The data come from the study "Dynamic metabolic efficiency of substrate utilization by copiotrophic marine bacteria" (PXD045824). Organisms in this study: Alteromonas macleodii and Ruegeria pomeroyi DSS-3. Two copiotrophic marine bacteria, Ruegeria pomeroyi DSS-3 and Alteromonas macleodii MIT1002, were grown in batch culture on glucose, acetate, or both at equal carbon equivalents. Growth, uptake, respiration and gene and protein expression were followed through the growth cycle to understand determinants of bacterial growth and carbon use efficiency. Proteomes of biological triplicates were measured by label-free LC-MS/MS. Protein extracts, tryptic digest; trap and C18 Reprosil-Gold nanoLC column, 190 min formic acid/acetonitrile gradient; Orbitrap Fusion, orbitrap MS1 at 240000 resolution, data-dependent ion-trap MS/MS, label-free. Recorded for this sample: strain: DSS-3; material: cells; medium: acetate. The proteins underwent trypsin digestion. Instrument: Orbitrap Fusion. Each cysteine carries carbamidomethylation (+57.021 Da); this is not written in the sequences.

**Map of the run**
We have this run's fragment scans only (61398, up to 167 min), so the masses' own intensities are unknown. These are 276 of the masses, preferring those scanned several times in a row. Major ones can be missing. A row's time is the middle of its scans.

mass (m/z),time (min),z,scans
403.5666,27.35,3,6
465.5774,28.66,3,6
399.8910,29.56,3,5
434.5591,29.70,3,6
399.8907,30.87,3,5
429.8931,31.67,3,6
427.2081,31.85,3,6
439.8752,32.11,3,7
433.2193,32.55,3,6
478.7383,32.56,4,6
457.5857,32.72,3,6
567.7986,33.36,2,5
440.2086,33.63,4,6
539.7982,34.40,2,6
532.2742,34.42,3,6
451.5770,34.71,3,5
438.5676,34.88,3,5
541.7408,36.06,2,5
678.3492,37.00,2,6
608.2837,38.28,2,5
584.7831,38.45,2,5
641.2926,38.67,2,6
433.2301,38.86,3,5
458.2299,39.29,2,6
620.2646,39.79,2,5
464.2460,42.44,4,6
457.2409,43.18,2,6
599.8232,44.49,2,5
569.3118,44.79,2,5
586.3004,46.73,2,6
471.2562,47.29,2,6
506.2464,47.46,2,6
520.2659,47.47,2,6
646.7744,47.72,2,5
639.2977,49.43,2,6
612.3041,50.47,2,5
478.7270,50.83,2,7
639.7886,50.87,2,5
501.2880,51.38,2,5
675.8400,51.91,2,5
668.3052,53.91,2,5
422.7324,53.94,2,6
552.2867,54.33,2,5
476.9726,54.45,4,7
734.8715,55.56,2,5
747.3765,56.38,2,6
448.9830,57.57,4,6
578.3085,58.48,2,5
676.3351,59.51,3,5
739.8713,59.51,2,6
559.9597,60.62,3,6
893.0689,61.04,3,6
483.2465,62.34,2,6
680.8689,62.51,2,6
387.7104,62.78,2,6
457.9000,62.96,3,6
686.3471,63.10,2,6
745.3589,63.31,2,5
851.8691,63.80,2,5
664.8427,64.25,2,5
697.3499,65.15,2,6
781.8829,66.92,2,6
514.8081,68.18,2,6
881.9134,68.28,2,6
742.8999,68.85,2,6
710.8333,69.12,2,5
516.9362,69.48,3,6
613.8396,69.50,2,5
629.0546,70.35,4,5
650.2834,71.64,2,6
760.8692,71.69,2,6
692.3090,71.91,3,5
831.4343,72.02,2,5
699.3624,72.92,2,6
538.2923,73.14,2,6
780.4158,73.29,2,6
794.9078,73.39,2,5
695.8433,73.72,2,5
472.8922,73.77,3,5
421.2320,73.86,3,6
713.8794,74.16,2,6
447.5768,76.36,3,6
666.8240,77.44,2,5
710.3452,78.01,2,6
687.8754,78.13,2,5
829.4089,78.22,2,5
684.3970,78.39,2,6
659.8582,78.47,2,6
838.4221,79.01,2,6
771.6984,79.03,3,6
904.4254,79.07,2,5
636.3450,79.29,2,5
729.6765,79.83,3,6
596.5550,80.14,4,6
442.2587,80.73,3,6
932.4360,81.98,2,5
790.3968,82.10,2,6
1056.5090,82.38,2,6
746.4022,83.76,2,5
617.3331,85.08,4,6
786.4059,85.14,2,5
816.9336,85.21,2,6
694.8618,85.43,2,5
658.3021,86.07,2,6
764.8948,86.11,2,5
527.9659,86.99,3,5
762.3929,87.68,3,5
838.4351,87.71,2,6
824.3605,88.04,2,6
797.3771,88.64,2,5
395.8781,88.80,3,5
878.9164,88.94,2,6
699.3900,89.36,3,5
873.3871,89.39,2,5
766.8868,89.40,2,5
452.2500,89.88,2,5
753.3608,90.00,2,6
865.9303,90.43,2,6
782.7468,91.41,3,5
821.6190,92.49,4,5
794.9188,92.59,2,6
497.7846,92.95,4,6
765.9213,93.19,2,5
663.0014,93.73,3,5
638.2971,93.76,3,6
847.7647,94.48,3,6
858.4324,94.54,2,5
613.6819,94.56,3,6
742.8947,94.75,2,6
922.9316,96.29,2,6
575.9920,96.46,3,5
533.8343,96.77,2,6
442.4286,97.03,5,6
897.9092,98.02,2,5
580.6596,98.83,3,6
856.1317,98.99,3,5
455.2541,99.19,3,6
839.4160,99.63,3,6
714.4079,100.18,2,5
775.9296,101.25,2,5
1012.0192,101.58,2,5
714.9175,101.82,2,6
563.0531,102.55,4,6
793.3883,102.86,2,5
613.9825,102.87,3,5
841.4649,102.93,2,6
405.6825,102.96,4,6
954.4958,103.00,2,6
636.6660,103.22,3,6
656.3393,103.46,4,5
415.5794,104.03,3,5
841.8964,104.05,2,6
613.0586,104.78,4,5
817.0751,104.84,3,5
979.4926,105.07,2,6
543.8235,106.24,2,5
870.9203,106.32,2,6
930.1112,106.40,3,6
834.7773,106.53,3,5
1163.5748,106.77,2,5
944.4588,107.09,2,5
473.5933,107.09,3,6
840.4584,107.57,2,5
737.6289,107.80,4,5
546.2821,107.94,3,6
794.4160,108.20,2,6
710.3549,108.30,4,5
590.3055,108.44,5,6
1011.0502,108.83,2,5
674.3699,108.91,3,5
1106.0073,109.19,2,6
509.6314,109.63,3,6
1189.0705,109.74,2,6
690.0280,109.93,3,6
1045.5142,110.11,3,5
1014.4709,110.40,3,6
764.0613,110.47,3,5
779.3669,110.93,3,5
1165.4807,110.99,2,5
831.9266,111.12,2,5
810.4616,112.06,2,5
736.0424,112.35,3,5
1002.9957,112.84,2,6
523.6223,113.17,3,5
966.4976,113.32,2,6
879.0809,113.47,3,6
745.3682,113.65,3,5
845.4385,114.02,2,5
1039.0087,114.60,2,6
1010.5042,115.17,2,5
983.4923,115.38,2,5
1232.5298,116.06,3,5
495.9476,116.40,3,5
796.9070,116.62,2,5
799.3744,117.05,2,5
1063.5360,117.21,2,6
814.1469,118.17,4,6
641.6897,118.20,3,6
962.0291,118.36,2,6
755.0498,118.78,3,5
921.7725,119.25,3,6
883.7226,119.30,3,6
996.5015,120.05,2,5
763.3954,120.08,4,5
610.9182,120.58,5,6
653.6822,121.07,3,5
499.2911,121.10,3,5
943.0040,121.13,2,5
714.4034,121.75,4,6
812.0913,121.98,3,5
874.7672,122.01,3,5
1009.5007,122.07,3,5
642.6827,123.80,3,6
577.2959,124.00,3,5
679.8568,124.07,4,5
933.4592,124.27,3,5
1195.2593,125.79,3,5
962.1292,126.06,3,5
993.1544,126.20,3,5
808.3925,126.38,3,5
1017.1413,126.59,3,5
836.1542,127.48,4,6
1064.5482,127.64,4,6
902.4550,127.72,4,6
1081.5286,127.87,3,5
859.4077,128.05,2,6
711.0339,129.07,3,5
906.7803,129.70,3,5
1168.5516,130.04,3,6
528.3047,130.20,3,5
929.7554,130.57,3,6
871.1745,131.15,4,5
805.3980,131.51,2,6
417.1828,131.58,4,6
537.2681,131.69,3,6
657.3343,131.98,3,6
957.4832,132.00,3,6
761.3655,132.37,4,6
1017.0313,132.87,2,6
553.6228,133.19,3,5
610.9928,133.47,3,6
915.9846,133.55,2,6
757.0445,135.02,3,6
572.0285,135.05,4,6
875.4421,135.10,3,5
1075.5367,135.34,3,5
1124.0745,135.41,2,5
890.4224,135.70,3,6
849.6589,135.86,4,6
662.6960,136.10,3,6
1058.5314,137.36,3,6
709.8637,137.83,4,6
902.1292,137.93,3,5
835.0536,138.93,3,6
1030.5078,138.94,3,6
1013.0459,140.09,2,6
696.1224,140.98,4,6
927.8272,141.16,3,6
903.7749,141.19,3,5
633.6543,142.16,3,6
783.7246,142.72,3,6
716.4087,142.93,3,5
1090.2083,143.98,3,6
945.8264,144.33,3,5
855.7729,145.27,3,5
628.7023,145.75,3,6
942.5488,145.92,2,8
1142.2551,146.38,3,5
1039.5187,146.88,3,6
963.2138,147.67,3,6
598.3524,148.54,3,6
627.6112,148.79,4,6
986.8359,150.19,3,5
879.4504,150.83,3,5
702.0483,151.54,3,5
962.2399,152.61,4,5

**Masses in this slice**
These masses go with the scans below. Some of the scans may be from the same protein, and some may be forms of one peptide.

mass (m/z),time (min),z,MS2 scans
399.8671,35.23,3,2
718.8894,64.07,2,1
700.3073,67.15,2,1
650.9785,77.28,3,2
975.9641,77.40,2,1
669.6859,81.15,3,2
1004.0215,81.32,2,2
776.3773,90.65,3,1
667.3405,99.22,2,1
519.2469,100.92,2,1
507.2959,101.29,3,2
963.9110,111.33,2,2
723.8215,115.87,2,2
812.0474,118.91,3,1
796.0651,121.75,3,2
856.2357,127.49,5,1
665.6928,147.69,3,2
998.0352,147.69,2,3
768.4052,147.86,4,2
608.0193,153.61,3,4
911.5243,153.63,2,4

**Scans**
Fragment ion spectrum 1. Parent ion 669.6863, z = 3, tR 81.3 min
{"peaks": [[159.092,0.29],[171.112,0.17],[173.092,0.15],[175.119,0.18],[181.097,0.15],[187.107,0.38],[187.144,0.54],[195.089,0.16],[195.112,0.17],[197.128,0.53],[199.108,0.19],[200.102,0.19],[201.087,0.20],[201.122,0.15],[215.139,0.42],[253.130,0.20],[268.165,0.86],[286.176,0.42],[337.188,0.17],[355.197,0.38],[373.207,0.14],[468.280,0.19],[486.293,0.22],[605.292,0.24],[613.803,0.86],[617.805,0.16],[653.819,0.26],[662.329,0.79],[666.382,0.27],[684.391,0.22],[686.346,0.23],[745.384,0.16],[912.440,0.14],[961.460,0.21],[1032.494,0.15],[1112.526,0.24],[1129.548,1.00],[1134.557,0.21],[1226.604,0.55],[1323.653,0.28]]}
Assigned peaks: [(745.384, "y6"), (961.460, "y8 +TD"), (1032.494, "y9 +A"), (1129.548, "y10 +P"), (1226.604, "y11 +P"), (613.803, "y11^2"), (1323.653, "y12 +P"), (662.329, "y12^2"), (215.139, "b2 +LT"), (286.176, "b3 +A"), (486.293, "b5 +LS"), (684.391, "b7 +PT"), (200.102, "y2-H2O"), (201.087, "y2-NH3"), (1112.526, "y10-NH3"), (605.292, "y11-NH3^2"), (653.819, "y12-NH3^2"), (197.128, "b2-H2O"), (268.165, "b3-H2O"), (468.280, "b5-H2O"), (666.382, "b7-H2O"), (187.144, "a2"), (171.112, "internal-PT-CO"), (173.092, "internal-TA"), (181.097, "internal-PT-H2O"), (195.112, "internal-PP"), (199.108, "internal-PT"), (201.122, "internal-LS"), (373.207, "internal-TALS")]
Peptide candidates:
* LTALSPTPPPATDRIEEQA (98%)

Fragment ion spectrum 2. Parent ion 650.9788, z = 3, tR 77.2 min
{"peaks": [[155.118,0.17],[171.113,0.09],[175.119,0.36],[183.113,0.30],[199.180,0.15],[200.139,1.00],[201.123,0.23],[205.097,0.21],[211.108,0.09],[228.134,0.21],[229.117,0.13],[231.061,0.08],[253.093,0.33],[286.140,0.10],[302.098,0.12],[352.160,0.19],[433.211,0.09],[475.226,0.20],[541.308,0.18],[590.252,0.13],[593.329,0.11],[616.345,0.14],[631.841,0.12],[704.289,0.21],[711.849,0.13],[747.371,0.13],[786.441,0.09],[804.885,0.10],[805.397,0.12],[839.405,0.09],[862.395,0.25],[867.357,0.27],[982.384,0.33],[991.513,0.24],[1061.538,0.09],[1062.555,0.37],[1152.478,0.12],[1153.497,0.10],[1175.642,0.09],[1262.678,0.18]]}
Assigned peaks: [(991.513, "y8"), (1062.555, "y9 +A"), (1175.642, "y10 +I"), (1262.678, "y11 +S"), (631.841, "y11^2"), (711.849, "y12^2 +C"), (747.371, "y13^2 +A"), (804.885, "y14^2 +D"), (862.395, "y15^2 +D"), (228.134, "b2 +NL"), (211.108, "b2-NH3"), (200.139, "a2"), (302.098, "internal-DDA")]
Peptide candidates:
* NLDDACSIAGERPEYIK (99%)

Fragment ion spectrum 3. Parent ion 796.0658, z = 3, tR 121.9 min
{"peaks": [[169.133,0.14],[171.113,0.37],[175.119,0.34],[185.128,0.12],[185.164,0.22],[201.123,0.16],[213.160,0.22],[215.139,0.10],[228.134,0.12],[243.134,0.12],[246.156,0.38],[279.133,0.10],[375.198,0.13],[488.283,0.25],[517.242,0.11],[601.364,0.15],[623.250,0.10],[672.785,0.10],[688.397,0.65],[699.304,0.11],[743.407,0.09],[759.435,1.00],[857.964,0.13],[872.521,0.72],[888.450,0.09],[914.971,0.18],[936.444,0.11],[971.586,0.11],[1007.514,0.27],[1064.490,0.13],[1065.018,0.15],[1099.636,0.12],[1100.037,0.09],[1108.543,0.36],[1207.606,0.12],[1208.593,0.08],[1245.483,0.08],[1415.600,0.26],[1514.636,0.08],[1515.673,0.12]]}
Assigned peaks: [(175.119, "y1 +R"), (246.156, "y2 +A"), (375.198, "y3 +E"), (488.283, "y4 +L"), (601.364, "y5 +L"), (688.397, "y6 +S"), (759.435, "y7 +A"), (872.521, "y8 +L"), (971.586, "y9 +V"), (1099.636, "y11 +GA"), (743.407, "y14^2 +RDD"), (914.971, "y17^2 +DLD"), (1007.514, "y19^2 +GQ"), (1065.018, "y20^2 +D"), (1108.543, "y21^2 +S"), (171.113, "b2 +GL"), (672.785, "b13^2"), (1415.600, "b14 +A"), (1100.037, "y21-NH3^2"), (699.304, "b14-H2O^2"), (185.128, "internal-LA"), (185.164, "internal-VL-CO"), (201.123, "internal-LS"), (213.160, "internal-VL"), (215.139, "internal-LE-CO"), (228.134, "internal-GAV"), (243.134, "internal-LE")]
Peptide candidates:
* GLSDGQDLDRDDGAVLASLLEAR (99%)

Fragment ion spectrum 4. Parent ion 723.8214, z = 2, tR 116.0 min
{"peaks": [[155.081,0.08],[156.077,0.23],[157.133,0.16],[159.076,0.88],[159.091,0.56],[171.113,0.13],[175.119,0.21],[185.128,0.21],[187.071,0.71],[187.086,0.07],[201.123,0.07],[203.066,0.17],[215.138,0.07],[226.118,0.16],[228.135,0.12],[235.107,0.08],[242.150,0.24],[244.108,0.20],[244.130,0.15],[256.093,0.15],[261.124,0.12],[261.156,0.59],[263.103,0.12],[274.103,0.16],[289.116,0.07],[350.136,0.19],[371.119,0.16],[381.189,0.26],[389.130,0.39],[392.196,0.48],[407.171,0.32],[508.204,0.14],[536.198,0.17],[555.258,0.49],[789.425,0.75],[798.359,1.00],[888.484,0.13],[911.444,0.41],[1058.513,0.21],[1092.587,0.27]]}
Assigned peaks: [(261.156, "y2 +NK"), (392.196, "y3 +M"), (555.258, "y4 +Y"), (798.359, "y6 +GW"), (911.444, "y7 +I"), (1058.513, "y8 +F"), (187.071, "b2 +DA"), (274.103, "b3 +S"), (389.130, "b4 +D"), (536.198, "b5 +F"), (244.130, "y2-NH3"), (256.093, "b3-H2O"), (371.119, "b4-H2O"), (159.076, "a2"), (508.204, "a5"), (171.113, "internal-IG"), (203.066, "internal-SD"), (235.107, "internal-DF-CO"), (244.108, "internal-GW"), (263.103, "internal-DF"), (350.136, "internal-SDF"), (407.171, "internal-GWY"), (159.091, "immonium W")]
Peptide candidates:
* DASDFIGWYMNK (99%)

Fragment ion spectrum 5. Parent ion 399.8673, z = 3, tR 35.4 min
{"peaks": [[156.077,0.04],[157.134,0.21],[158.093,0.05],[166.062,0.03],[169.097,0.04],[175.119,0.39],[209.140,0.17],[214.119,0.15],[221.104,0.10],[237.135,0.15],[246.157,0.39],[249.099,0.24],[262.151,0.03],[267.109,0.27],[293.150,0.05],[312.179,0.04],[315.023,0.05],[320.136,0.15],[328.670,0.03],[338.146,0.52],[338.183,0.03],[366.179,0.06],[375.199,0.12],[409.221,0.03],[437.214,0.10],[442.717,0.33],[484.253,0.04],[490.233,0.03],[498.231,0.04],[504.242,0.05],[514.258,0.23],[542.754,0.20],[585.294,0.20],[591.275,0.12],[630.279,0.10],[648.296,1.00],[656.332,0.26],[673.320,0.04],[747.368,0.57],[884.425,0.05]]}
Assigned peaks: no assignments
Peptide candidates: no confident match

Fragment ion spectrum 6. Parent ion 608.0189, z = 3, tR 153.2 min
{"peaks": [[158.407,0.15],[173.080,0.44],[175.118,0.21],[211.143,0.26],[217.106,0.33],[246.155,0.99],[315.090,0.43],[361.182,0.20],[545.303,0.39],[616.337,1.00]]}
Assigned peaks: [(175.118, "y1 +R"), (246.155, "y2 +A"), (361.182, "y3 +D"), (545.303, "y5 +AL"), (616.337, "y6 +A"), (211.143, "internal-PL")]
Peptide candidates:
* AGVPLVAGISDLLAALDAR (90%)

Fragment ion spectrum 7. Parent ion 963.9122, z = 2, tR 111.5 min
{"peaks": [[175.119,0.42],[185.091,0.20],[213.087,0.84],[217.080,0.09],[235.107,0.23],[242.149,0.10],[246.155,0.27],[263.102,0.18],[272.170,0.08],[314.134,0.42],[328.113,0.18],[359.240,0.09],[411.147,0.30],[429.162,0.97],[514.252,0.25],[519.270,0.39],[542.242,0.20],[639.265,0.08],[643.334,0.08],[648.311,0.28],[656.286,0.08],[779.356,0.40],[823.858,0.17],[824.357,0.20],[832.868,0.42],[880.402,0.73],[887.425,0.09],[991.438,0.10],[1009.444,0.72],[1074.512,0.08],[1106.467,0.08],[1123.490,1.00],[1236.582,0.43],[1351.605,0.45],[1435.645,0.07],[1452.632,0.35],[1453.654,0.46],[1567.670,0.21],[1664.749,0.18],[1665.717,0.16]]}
Assigned peaks: [(175.119, "y1 +R"), (246.155, "y2 +A"), (359.240, "y3 +L"), (519.270, "y4 +C"), (648.311, "y5 +E"), (779.356, "y6 +M"), (880.402, "y7 +T"), (1009.444, "y8 +E"), (1123.490, "y9 +N"), (1236.582, "y10 +L"), (1351.605, "y11 +D"), (1452.632, "y12 +T"), (1567.670, "y13 +D"), (1664.749, "y14 +P"), (832.868, "y14^2"), (263.102, "b2 +FD"), (991.438, "y8-H2O"), (1106.467, "y9-NH3"), (823.858, "y14-H2O^2"), (824.357, "y14-NH3^2"), (235.107, "a2"), (185.091, "internal-DP-CO"), (213.087, "internal-DP"), (217.080, "internal-DT"), (314.134, "internal-PDT"), (328.113, "internal-DPD"), (429.162, "internal-DPDT"), (542.242, "internal-PDTDL"), (656.286, "internal-PDTDLN")]
Peptide candidates:
* FDPDTDLNETMECLAR (99%)

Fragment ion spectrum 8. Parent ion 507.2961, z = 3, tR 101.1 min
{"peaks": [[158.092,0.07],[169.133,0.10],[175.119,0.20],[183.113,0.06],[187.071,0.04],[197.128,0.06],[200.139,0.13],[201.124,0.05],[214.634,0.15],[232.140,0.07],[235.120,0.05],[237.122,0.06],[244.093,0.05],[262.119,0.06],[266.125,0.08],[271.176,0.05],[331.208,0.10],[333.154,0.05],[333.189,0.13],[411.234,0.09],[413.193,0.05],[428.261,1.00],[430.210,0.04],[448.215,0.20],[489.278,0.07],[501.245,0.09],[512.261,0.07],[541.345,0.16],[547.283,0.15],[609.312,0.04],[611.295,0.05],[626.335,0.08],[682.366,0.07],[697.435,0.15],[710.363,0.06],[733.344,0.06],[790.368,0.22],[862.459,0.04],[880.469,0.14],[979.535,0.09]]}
Assigned peaks: [(175.119, "y1 +R"), (232.140, "y2 +G"), (331.208, "y3 +V"), (428.261, "y4 +P"), (214.634, "y4^2"), (541.345, "y5 +I"), (271.176, "y5^2"), (697.435, "y7 +GV"), (611.295, "b5"), (710.363, "b6 +V"), (880.469, "b8 +LG"), (979.535, "b9 +V"), (158.092, "y1-NH3"), (411.234, "y4-NH3"), (862.459, "b8-H2O"), (682.366, "a6"), (169.133, "internal-PV-CO"), (197.128, "internal-PV"), (235.120, "internal-PH"), (266.125, "internal-HQ"), (413.193, "internal-HQF"), (512.261, "internal-HQFV"), (609.312, "internal-PHQFV")]
Peptide candidates:
* TPHQFVLGVIPVGR (99%)
Apparently also in the isolation window: FNALSVVGGEVDASR, charge 3, m/z 507.59; its peaks: b2 262.119, b3 333.154, y3 333.189, y4 448.215, y5 547.283, y7 733.344, y8 790.368

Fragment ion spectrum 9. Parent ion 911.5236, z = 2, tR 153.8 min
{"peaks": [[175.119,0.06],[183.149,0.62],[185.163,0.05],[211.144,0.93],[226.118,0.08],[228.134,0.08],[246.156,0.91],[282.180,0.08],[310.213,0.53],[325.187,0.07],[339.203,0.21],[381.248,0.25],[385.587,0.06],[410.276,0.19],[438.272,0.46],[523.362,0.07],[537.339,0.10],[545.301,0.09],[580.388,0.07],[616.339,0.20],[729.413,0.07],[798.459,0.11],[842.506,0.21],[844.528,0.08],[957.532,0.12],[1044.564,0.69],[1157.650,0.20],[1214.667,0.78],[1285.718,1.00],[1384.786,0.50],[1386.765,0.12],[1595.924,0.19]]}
The same neutral mass as scan 6, in a different charge state. Shared peaks include that scan's y1, y2, y5 and y6.
Assigned peaks: [(175.119, "y1 +R"), (246.156, "y2 +A"), (545.301, "y5 +ALD"), (616.339, "y6 +A"), (729.413, "y7 +L"), (842.506, "y8 +L"), (957.532, "y9 +D"), (1044.564, "y10 +S"), (1157.650, "y11 +I"), (1214.667, "y12 +G"), (1285.718, "y13 +A"), (1384.786, "y14 +V"), (228.134, "b3 +AGV"), (325.187, "b4 +P"), (438.272, "b5 +L"), (537.339, "b6 +V"), (410.276, "a5"), (183.149, "internal-PL-CO"), (211.144, "internal-PL"), (310.213, "internal-VPL"), (381.248, "internal-PLVA")]
Peptide candidates:
* AGVPLVAGISDLLAALDAR (99%)

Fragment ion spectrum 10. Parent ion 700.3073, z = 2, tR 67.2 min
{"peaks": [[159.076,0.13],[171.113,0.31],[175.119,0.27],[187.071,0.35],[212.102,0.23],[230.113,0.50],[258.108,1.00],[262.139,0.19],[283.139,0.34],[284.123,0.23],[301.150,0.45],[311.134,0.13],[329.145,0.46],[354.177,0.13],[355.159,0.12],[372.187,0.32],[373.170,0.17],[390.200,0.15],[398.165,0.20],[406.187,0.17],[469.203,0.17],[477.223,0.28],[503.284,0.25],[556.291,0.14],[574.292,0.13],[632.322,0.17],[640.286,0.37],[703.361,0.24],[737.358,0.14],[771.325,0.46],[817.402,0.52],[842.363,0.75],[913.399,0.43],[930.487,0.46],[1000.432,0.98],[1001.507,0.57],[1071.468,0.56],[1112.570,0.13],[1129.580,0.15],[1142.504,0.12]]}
Assigned peaks: [(175.119, "y1 +R"), (406.187, "y3 +AC"), (477.223, "y4 +A"), (640.286, "y5 +Y"), (771.325, "y6 +M"), (842.363, "y7 +A"), (913.399, "y8 +A"), (1000.432, "y9 +S"), (1071.468, "y10 +A"), (1142.504, "y11 +A"), (187.071, "b2 +AD"), (258.108, "b3 +A"), (329.145, "b4 +A"), (311.134, "b4-H2O"), (469.203, "b6-H2O"), (159.076, "a2"), (230.113, "a3"), (301.150, "a4")]
Peptide candidates:
* ADAAASAAMYAACR (99%)

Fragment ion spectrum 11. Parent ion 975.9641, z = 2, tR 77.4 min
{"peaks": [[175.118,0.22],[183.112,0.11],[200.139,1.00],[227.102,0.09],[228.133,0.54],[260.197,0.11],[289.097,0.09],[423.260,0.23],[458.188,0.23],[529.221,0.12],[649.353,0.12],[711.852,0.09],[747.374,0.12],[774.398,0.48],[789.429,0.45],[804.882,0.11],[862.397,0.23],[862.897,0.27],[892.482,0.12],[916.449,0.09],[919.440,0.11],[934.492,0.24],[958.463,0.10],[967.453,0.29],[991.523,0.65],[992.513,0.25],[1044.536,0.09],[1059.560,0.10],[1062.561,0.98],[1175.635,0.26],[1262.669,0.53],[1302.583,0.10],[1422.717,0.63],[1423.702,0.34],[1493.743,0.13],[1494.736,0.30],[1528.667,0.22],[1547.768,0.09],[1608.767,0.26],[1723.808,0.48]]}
The same neutral mass as scan 2, at another charge and at about the same time. Shared peaks include that scan's y8, y9, y10, y11, y12^2, y13^2, y14^2 and y15^2.
Assigned peaks: [(260.197, "y2 +IK"), (423.260, "y3 +Y"), (649.353, "y5 +PE"), (934.492, "y7 +ER"), (991.523, "y8 +G"), (1062.561, "y9 +A"), (1175.635, "y10 +I"), (1262.669, "y11 +S"), (1422.717, "y12 +C"), (711.852, "y12^2"), (1493.743, "y13 +A"), (747.374, "y13^2"), (1608.767, "y14 +D"), (804.882, "y14^2"), (1723.808, "y15 +D"), (862.397, "y15^2"), (228.133, "b2 +NL"), (458.188, "b4 +DD"), (529.221, "b5 +A"), (1302.583, "b12"), (1528.667, "b14 +PE"), (1044.536, "y9-H2O"), (200.139, "a2"), (967.453, "precursor-NH3^2"), (227.102, "internal-PE"), (862.897, "y15^2 13C")]
Peptide candidates:
* NLDDACSIAGERPEYIK (99%)

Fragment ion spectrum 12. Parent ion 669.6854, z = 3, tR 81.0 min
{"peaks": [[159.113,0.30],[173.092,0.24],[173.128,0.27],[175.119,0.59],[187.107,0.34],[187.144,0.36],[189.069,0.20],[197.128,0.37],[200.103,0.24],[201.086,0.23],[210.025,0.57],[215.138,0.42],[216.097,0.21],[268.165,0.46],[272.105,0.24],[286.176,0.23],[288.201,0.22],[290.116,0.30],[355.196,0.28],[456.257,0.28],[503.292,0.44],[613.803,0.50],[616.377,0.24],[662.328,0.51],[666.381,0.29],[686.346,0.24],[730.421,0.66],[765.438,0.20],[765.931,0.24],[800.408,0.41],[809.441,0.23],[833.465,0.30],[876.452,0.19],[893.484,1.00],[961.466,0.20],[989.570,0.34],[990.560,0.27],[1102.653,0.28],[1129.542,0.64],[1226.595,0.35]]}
Same precursor as scan 1 and at about the same time. The peaks in common include scan 1's b2, b3, y10, y11, y11^2 and y12^2.
Assigned peaks: [(1129.542, "y10"), (1226.595, "y11 +P"), (613.803, "y11^2"), (662.328, "y12^2 +P"), (215.138, "b2 +LT"), (286.176, "b3 +A"), (200.103, "y2-H2O"), (201.086, "y2-NH3"), (197.128, "b2-H2O"), (268.165, "b3-H2O"), (666.381, "b7-H2O"), (187.144, "a2")]
Peptide candidates:
* LTALSPTPPPATDRIEEQA (90%)

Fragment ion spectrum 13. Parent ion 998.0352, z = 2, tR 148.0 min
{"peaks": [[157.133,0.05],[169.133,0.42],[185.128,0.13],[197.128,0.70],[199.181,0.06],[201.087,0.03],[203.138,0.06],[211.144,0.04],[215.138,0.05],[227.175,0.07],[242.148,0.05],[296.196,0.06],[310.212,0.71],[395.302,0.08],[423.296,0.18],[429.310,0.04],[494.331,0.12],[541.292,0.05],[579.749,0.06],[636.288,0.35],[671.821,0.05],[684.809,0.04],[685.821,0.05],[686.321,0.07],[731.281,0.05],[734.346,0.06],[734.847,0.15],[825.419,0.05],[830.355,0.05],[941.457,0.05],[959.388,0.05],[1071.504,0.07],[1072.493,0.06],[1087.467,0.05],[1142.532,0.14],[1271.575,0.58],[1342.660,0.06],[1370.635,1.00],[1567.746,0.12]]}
Assigned peaks: [(203.138, "y2 +AL"), (429.310, "y4 +LL"), (185.128, "b2 +AL"), (242.148, "b3 +G"), (541.292, "b6 +AEV"), (825.419, "b8 +FH"), (1071.504, "b10 +DM"), (1142.532, "b11 +A"), (1271.575, "b12 +E"), (636.288, "b12^2"), (1370.635, "b13 +V"), (685.821, "b13^2"), (734.346, "b14^2 +P"), (157.133, "a2"), (169.133, "internal-VP-CO"), (197.128, "internal-VP"), (199.181, "internal-LL-CO"), (201.087, "internal-AE"), (227.175, "internal-LL"), (296.196, "internal-VPV"), (310.212, "internal-PVL"), (423.296, "internal-PVLL"), (494.331, "internal-PVLLA"), (686.321, "b13^2 13C")]
Peptide candidates:
* ALGAEVFHDMAEVPVLLAL (99%)

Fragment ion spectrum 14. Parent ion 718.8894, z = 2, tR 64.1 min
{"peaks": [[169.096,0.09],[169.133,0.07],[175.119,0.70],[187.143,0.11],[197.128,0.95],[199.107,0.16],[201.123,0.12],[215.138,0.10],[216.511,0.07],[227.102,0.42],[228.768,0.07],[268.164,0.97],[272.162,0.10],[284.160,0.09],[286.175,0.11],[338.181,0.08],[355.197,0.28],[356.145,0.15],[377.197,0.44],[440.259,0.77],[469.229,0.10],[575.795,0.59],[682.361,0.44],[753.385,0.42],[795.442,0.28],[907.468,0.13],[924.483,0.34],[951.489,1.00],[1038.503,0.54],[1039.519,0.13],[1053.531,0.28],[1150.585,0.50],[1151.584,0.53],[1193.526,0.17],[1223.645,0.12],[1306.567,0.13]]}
Relative to scan 12, the neutral mass is about 570.27 Da lighter. The peaks in common include scan 12's b2 and b3. Shifted by that mass, divided by the ion's charge: scan 12's y12^2 to 377.197 (y7^2 here).
Assigned peaks: [(175.119, "y1 +R"), (753.385, "y7"), (377.197, "y7^2"), (951.489, "y9 +PT"), (1038.503, "y10 +S"), (1151.584, "y11 +L"), (215.138, "b2 +LT"), (286.175, "b3 +A"), (197.128, "b2-H2O"), (268.164, "b3-H2O"), (187.143, "a2"), (169.096, "internal-PA"), (199.107, "internal-PT"), (201.123, "internal-LS")]
Peptide candidates:
* LTALSPTPPPATDR (90%)
Apparently also in the isolation window: LTAPEELNQPPAR, charge 2, m/z 718.38; its peaks: y4 440.259, y6 682.361, y7 795.442, y8 924.483, y9 1053.531, y10 1150.585

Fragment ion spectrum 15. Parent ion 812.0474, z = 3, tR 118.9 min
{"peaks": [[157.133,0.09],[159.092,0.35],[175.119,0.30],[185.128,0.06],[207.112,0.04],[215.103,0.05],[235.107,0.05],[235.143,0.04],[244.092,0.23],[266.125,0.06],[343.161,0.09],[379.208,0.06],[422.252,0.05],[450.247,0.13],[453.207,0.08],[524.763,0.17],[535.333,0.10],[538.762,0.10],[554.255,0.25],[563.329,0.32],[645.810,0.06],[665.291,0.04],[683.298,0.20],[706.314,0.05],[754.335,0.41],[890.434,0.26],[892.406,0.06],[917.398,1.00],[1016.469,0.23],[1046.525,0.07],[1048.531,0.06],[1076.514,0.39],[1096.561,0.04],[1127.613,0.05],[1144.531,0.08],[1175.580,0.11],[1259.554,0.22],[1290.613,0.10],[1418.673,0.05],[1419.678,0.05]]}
Assigned peaks: [(175.119, "y1 +R"), (453.207, "y3 +YD"), (554.255, "y4 +T"), (683.298, "y5 +E"), (754.335, "y6 +A"), (917.398, "y7 +Y"), (1016.469, "y8 +V"), (1144.531, "y9 +Q"), (1259.554, "y10 +D"), (185.128, "b2 +AL"), (450.247, "b5 +GAH"), (563.329, "b6 +L"), (890.434, "b9 +PDD"), (1076.514, "b10 +W"), (538.762, "b10^2"), (1175.580, "b11 +V"), (1290.613, "b12 +D"), (645.810, "b12^2"), (1418.673, "b13 +Q"), (665.291, "y5-H2O"), (379.208, "b8-H2O^2"), (157.133, "a2"), (422.252, "a5"), (535.333, "a6"), (207.112, "internal-YA-CO"), (215.103, "internal-VD"), (235.107, "internal-YA"), (244.092, "internal-DQ"), (266.125, "internal-GAH"), (343.161, "internal-VDQ"), (159.092, "immonium W"), (1419.678, "b13 13C")]
Peptide candidates:
* ALGAHLPDDWVDQVYAETYDR (99%)

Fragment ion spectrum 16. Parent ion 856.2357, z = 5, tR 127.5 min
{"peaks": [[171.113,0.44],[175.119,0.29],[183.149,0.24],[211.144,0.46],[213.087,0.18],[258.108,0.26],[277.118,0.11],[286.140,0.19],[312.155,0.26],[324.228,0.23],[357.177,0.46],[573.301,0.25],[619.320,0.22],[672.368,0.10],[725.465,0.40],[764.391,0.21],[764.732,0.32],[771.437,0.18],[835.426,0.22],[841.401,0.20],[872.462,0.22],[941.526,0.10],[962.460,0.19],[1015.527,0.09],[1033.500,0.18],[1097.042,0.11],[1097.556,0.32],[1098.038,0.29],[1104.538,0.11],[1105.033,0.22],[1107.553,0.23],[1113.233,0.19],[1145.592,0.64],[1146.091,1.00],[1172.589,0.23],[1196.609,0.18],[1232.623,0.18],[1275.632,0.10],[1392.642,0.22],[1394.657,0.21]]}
Assigned peaks: no assignments
Peptide candidates: no peptide assigned

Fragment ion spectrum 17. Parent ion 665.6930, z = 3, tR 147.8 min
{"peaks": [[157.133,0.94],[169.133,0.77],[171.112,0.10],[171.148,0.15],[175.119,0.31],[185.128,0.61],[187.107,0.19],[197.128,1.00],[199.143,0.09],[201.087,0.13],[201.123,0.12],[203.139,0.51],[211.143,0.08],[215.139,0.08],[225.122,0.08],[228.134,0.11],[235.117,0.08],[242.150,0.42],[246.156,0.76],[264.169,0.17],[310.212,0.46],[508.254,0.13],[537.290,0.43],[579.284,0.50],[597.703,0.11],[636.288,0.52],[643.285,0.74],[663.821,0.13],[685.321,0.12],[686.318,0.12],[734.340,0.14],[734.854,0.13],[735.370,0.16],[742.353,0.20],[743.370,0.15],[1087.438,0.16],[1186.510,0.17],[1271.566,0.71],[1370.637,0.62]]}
Same neutral mass as scan 13, in a different charge state and at about the same time. Recurring here: scan 13's b2, b3, b12, b12^2, b13, b14^2 and y2.
Assigned peaks: [(203.139, "y2 +AL"), (185.128, "b2 +AL"), (242.150, "b3 +G"), (1271.566, "b12"), (636.288, "b12^2"), (1370.637, "b13 +V"), (734.340, "b14^2 +P"), (157.133, "a2"), (310.212, "internal-PVL")]
Peptide candidates:
* ALGAEVFHDMAEVPVLLAL (90%)

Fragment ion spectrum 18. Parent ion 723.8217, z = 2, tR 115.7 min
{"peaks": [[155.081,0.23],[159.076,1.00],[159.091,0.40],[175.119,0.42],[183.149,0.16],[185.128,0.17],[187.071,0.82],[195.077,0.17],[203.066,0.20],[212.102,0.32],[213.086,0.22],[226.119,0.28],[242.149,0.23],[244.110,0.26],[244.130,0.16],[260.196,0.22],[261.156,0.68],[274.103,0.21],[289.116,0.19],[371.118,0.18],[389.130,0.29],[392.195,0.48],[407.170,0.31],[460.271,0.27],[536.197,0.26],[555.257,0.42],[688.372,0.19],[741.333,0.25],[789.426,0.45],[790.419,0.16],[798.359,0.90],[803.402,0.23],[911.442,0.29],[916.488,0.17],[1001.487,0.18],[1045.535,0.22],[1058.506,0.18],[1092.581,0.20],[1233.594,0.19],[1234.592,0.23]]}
The same precursor as scan 4 and at about the same time. Recurring here: that scan's b4, b5, y2, y3, y4, y6, y7 and y8.
Assigned peaks: [(261.156, "y2 +NK"), (392.195, "y3 +M"), (555.257, "y4 +Y"), (741.333, "y5 +W"), (798.359, "y6 +G"), (911.442, "y7 +I"), (1058.506, "y8 +F"), (187.071, "b2 +DA"), (274.103, "b3 +S"), (389.130, "b4 +D"), (536.197, "b5 +F"), (244.130, "y2-NH3"), (371.118, "b4-H2O"), (159.076, "a2"), (203.066, "internal-SD"), (407.170, "internal-GWY"), (159.091, "immonium W")]
Peptide candidates:
* DASDFIGWYMNK (99%)
Apparently also in the isolation window: NPGMELDLDWVR, charge 2, m/z 722.85; its peaks: y1 175.119, b2 212.102, y5 688.372, y6 803.402, y7 916.488, y8 1045.535, y10 1233.594

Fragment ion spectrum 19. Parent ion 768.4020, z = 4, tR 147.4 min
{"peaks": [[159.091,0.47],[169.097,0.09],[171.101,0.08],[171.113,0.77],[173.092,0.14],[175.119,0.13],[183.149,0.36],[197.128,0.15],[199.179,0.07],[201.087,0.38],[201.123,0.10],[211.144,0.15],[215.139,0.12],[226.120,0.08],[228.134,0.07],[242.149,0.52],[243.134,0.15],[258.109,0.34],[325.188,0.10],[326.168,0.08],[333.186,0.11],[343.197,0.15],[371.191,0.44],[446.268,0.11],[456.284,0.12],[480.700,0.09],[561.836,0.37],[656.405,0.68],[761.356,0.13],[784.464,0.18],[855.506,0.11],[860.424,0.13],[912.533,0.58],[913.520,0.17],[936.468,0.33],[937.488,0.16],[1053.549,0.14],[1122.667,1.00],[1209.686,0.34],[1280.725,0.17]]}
Assigned peaks: no assignments
Peptide candidates: unknown

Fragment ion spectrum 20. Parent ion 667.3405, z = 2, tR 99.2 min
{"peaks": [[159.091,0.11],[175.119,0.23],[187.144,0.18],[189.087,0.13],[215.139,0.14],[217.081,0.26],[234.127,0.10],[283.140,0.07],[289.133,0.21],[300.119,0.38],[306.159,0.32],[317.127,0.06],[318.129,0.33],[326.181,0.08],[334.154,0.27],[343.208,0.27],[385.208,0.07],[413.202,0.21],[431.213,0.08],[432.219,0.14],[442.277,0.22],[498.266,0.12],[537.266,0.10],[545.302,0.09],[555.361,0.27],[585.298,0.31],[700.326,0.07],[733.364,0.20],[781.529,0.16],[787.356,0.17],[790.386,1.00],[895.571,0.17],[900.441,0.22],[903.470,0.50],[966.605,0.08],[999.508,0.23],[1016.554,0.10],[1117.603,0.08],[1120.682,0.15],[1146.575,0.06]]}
Assigned peaks: [(175.119, "y1 +R"), (432.219, "y4 +GAE"), (545.302, "y5 +I"), (733.364, "y7 +GM"), (790.386, "y8 +G"), (903.470, "y9 +L"), (1016.554, "y10 +L"), (1117.603, "y11 +T"), (217.081, "b2 +SE"), (318.129, "b3 +T"), (431.213, "b4 +L"), (300.119, "b3-H2O"), (413.202, "b4-H2O"), (189.087, "a2"), (187.144, "internal-TL-CO"), (215.139, "internal-TL")]
Peptide candidates:
* SETLLGGMIGAER (99%)
Apparently also in the isolation window: WFVLSDSPPER, charge 2, m/z 666.83; its peaks: b2 334.154, y4 498.266, y5 585.298, y6 700.326, y7 787.356, y8 900.441, y9 999.508, y10 1146.575

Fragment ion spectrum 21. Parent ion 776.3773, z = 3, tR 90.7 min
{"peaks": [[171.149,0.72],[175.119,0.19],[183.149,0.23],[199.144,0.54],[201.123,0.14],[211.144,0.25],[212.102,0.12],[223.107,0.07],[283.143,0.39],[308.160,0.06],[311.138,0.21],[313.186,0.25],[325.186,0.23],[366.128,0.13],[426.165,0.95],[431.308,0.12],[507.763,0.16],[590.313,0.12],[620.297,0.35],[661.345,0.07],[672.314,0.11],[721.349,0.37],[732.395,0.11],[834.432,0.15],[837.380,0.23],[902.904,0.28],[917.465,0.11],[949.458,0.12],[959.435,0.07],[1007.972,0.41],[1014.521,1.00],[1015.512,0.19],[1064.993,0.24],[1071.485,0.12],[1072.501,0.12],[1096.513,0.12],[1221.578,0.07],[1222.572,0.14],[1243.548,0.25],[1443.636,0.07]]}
Assigned peaks: no assignments
Peptide candidates: no confident match

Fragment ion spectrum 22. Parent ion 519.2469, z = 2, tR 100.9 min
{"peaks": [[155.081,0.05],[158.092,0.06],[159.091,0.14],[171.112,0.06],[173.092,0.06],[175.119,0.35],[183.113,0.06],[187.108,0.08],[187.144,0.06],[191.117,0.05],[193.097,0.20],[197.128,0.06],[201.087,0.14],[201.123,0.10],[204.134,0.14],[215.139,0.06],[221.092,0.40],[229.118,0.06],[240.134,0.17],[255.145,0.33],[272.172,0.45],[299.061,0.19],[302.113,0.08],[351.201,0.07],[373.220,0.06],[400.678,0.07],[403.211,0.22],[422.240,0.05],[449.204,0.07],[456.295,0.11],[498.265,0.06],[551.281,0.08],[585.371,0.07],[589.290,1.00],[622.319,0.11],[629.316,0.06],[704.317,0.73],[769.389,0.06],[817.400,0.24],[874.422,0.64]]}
Assigned peaks: [(175.119, "y1 +R"), (272.172, "y2 +P"), (403.211, "y3 +M"), (589.290, "y4 +W"), (704.317, "y5 +D"), (817.400, "y6 +L"), (874.422, "y7 +G"), (221.092, "b2 +YG"), (449.204, "b4 +LD"), (158.092, "y1-NH3"), (255.145, "y2-NH3"), (193.097, "a2"), (171.112, "internal-GL"), (201.123, "internal-LD-CO"), (229.118, "internal-LD"), (302.113, "internal-DW"), (159.091, "immonium W")]
Peptide candidates:
* YGLDWMPR (99%)

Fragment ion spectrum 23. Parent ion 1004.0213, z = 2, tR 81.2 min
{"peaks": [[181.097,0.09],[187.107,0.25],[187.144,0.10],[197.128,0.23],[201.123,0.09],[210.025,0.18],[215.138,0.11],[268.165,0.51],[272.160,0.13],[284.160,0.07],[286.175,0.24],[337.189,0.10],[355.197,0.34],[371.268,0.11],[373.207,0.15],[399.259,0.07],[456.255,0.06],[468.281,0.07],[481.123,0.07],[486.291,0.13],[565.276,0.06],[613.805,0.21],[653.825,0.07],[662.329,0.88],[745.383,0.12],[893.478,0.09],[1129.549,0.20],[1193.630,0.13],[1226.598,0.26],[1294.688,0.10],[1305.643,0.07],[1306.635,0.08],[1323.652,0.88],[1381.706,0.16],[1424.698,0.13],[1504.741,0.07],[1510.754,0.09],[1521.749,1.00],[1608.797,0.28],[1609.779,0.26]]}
The same neutral mass as scan 12, in a different charge state and at about the same time. The peaks in common include that scan's b2, b3, y10, y11, y11^2 and y12^2.
Assigned peaks: [(745.383, "y6"), (1129.549, "y10"), (565.276, "y10^2"), (1226.598, "y11 +P"), (613.805, "y11^2"), (1323.652, "y12 +P"), (662.329, "y12^2"), (1424.698, "y13 +T"), (1521.749, "y14 +P"), (215.138, "b2 +LT"), (286.175, "b3 +A"), (399.259, "b4 +L"), (486.291, "b5 +S"), (1305.643, "y12-H2O"), (1306.635, "y12-NH3"), (197.128, "b2-H2O"), (268.165, "b3-H2O"), (468.281, "b5-H2O"), (187.144, "a2"), (201.123, "internal-LS"), (272.160, "internal-ALS"), (373.207, "internal-TALS")]
Peptide candidates:
* LTALSPTPPPATDRIEEQA (99%)

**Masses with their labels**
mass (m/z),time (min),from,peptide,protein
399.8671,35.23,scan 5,not assigned,-
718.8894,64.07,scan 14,LTALSPTPPPATDR,"Oxidoreductase, aldo/keto reductase family (Q5LVQ7)"
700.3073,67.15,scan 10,ADAAASAAMYAACR,"Oxidoreductase, aldo/keto reductase family (Q5LVQ7)"
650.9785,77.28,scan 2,NLDDACSIAGERPEYIK,"Lipoprotein, putative (Q5LMZ8)"
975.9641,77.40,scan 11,NLDDACSIAGERPEYIK,"Lipoprotein, putative (Q5LMZ8)"
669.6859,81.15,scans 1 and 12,LTALSPTPPPATDRIEEQA,"Oxidoreductase, aldo/keto reductase family (Q5LVQ7)"
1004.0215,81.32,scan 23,LTALSPTPPPATDRIEEQA,"Oxidoreductase, aldo/keto reductase family (Q5LVQ7)"
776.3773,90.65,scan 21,not assigned,-
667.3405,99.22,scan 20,SETLLGGMIGAER,"Oxidoreductase, aldo/keto reductase family (Q5LVQ7)"
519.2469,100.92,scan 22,YGLDWMPR,"Oxidoreductase, aldo/keto reductase family (Q5LVQ7)"
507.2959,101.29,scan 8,TPHQFVLGVIPVGR,"Lipoprotein, putative (Q5LMZ8)"
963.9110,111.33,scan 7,FDPDTDLNETMECLAR,"Oxidoreductase, aldo/keto reductase family (Q5LVQ7)"
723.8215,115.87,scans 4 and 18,DASDFIGWYMNK,"Lipoprotein, putative (Q5LMZ8)"
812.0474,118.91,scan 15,ALGAHLPDDWVDQVYAETYDR,"HAD-superfamily hydrolase, subfamily IA, variant 1 (Q5LM01)"
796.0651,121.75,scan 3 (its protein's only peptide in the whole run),GLSDGQDLDRDDGAVLASLLEAR,DUF2059 domain-containing protein (Q5LRX9) (rests on one peptide)
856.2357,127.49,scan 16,not assigned,-
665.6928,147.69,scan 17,ALGAEVFHDMAEVPVLLAL,"HAD-superfamily hydrolase, subfamily IA, variant 1 (Q5LM01)"
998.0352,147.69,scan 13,ALGAEVFHDMAEVPVLLAL,"HAD-superfamily hydrolase, subfamily IA, variant 1 (Q5LM01)"
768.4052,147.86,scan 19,not assigned,-
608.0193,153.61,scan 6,AGVPLVAGISDLLAALDAR,"HAD-superfamily hydrolase, subfamily IA, variant 1 (Q5LM01)"
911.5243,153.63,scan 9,AGVPLVAGISDLLAALDAR,"HAD-superfamily hydrolase, subfamily IA, variant 1 (Q5LM01)"

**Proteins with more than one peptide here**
- Scans 1, 7, 10, 12, 14, 20, 22 and 23: 6 peptides of Oxidoreductase, aldo/keto reductase family (SPO0643, Q5LVQ7). These scans cover residues 27-40, 58-70, 114-129, 225-232 and 294-312 of its 312 residues.
- Scans 2, 4, 8, 11 and 18: 3 peptides of Lipoprotein, putative (SPO3414, Q5LMZ8). These scans cover residues 27-43, 75-88 and 122-133 of its 196 residues.
- Scans 6, 9, 13, 15 and 17: 3 peptides of HAD-superfamily hydrolase, subfamily IA, variant 1 (SPO3762, Q5LM01). These scans cover residues 59-79, 82-100 and 194-212 of its 212 residues.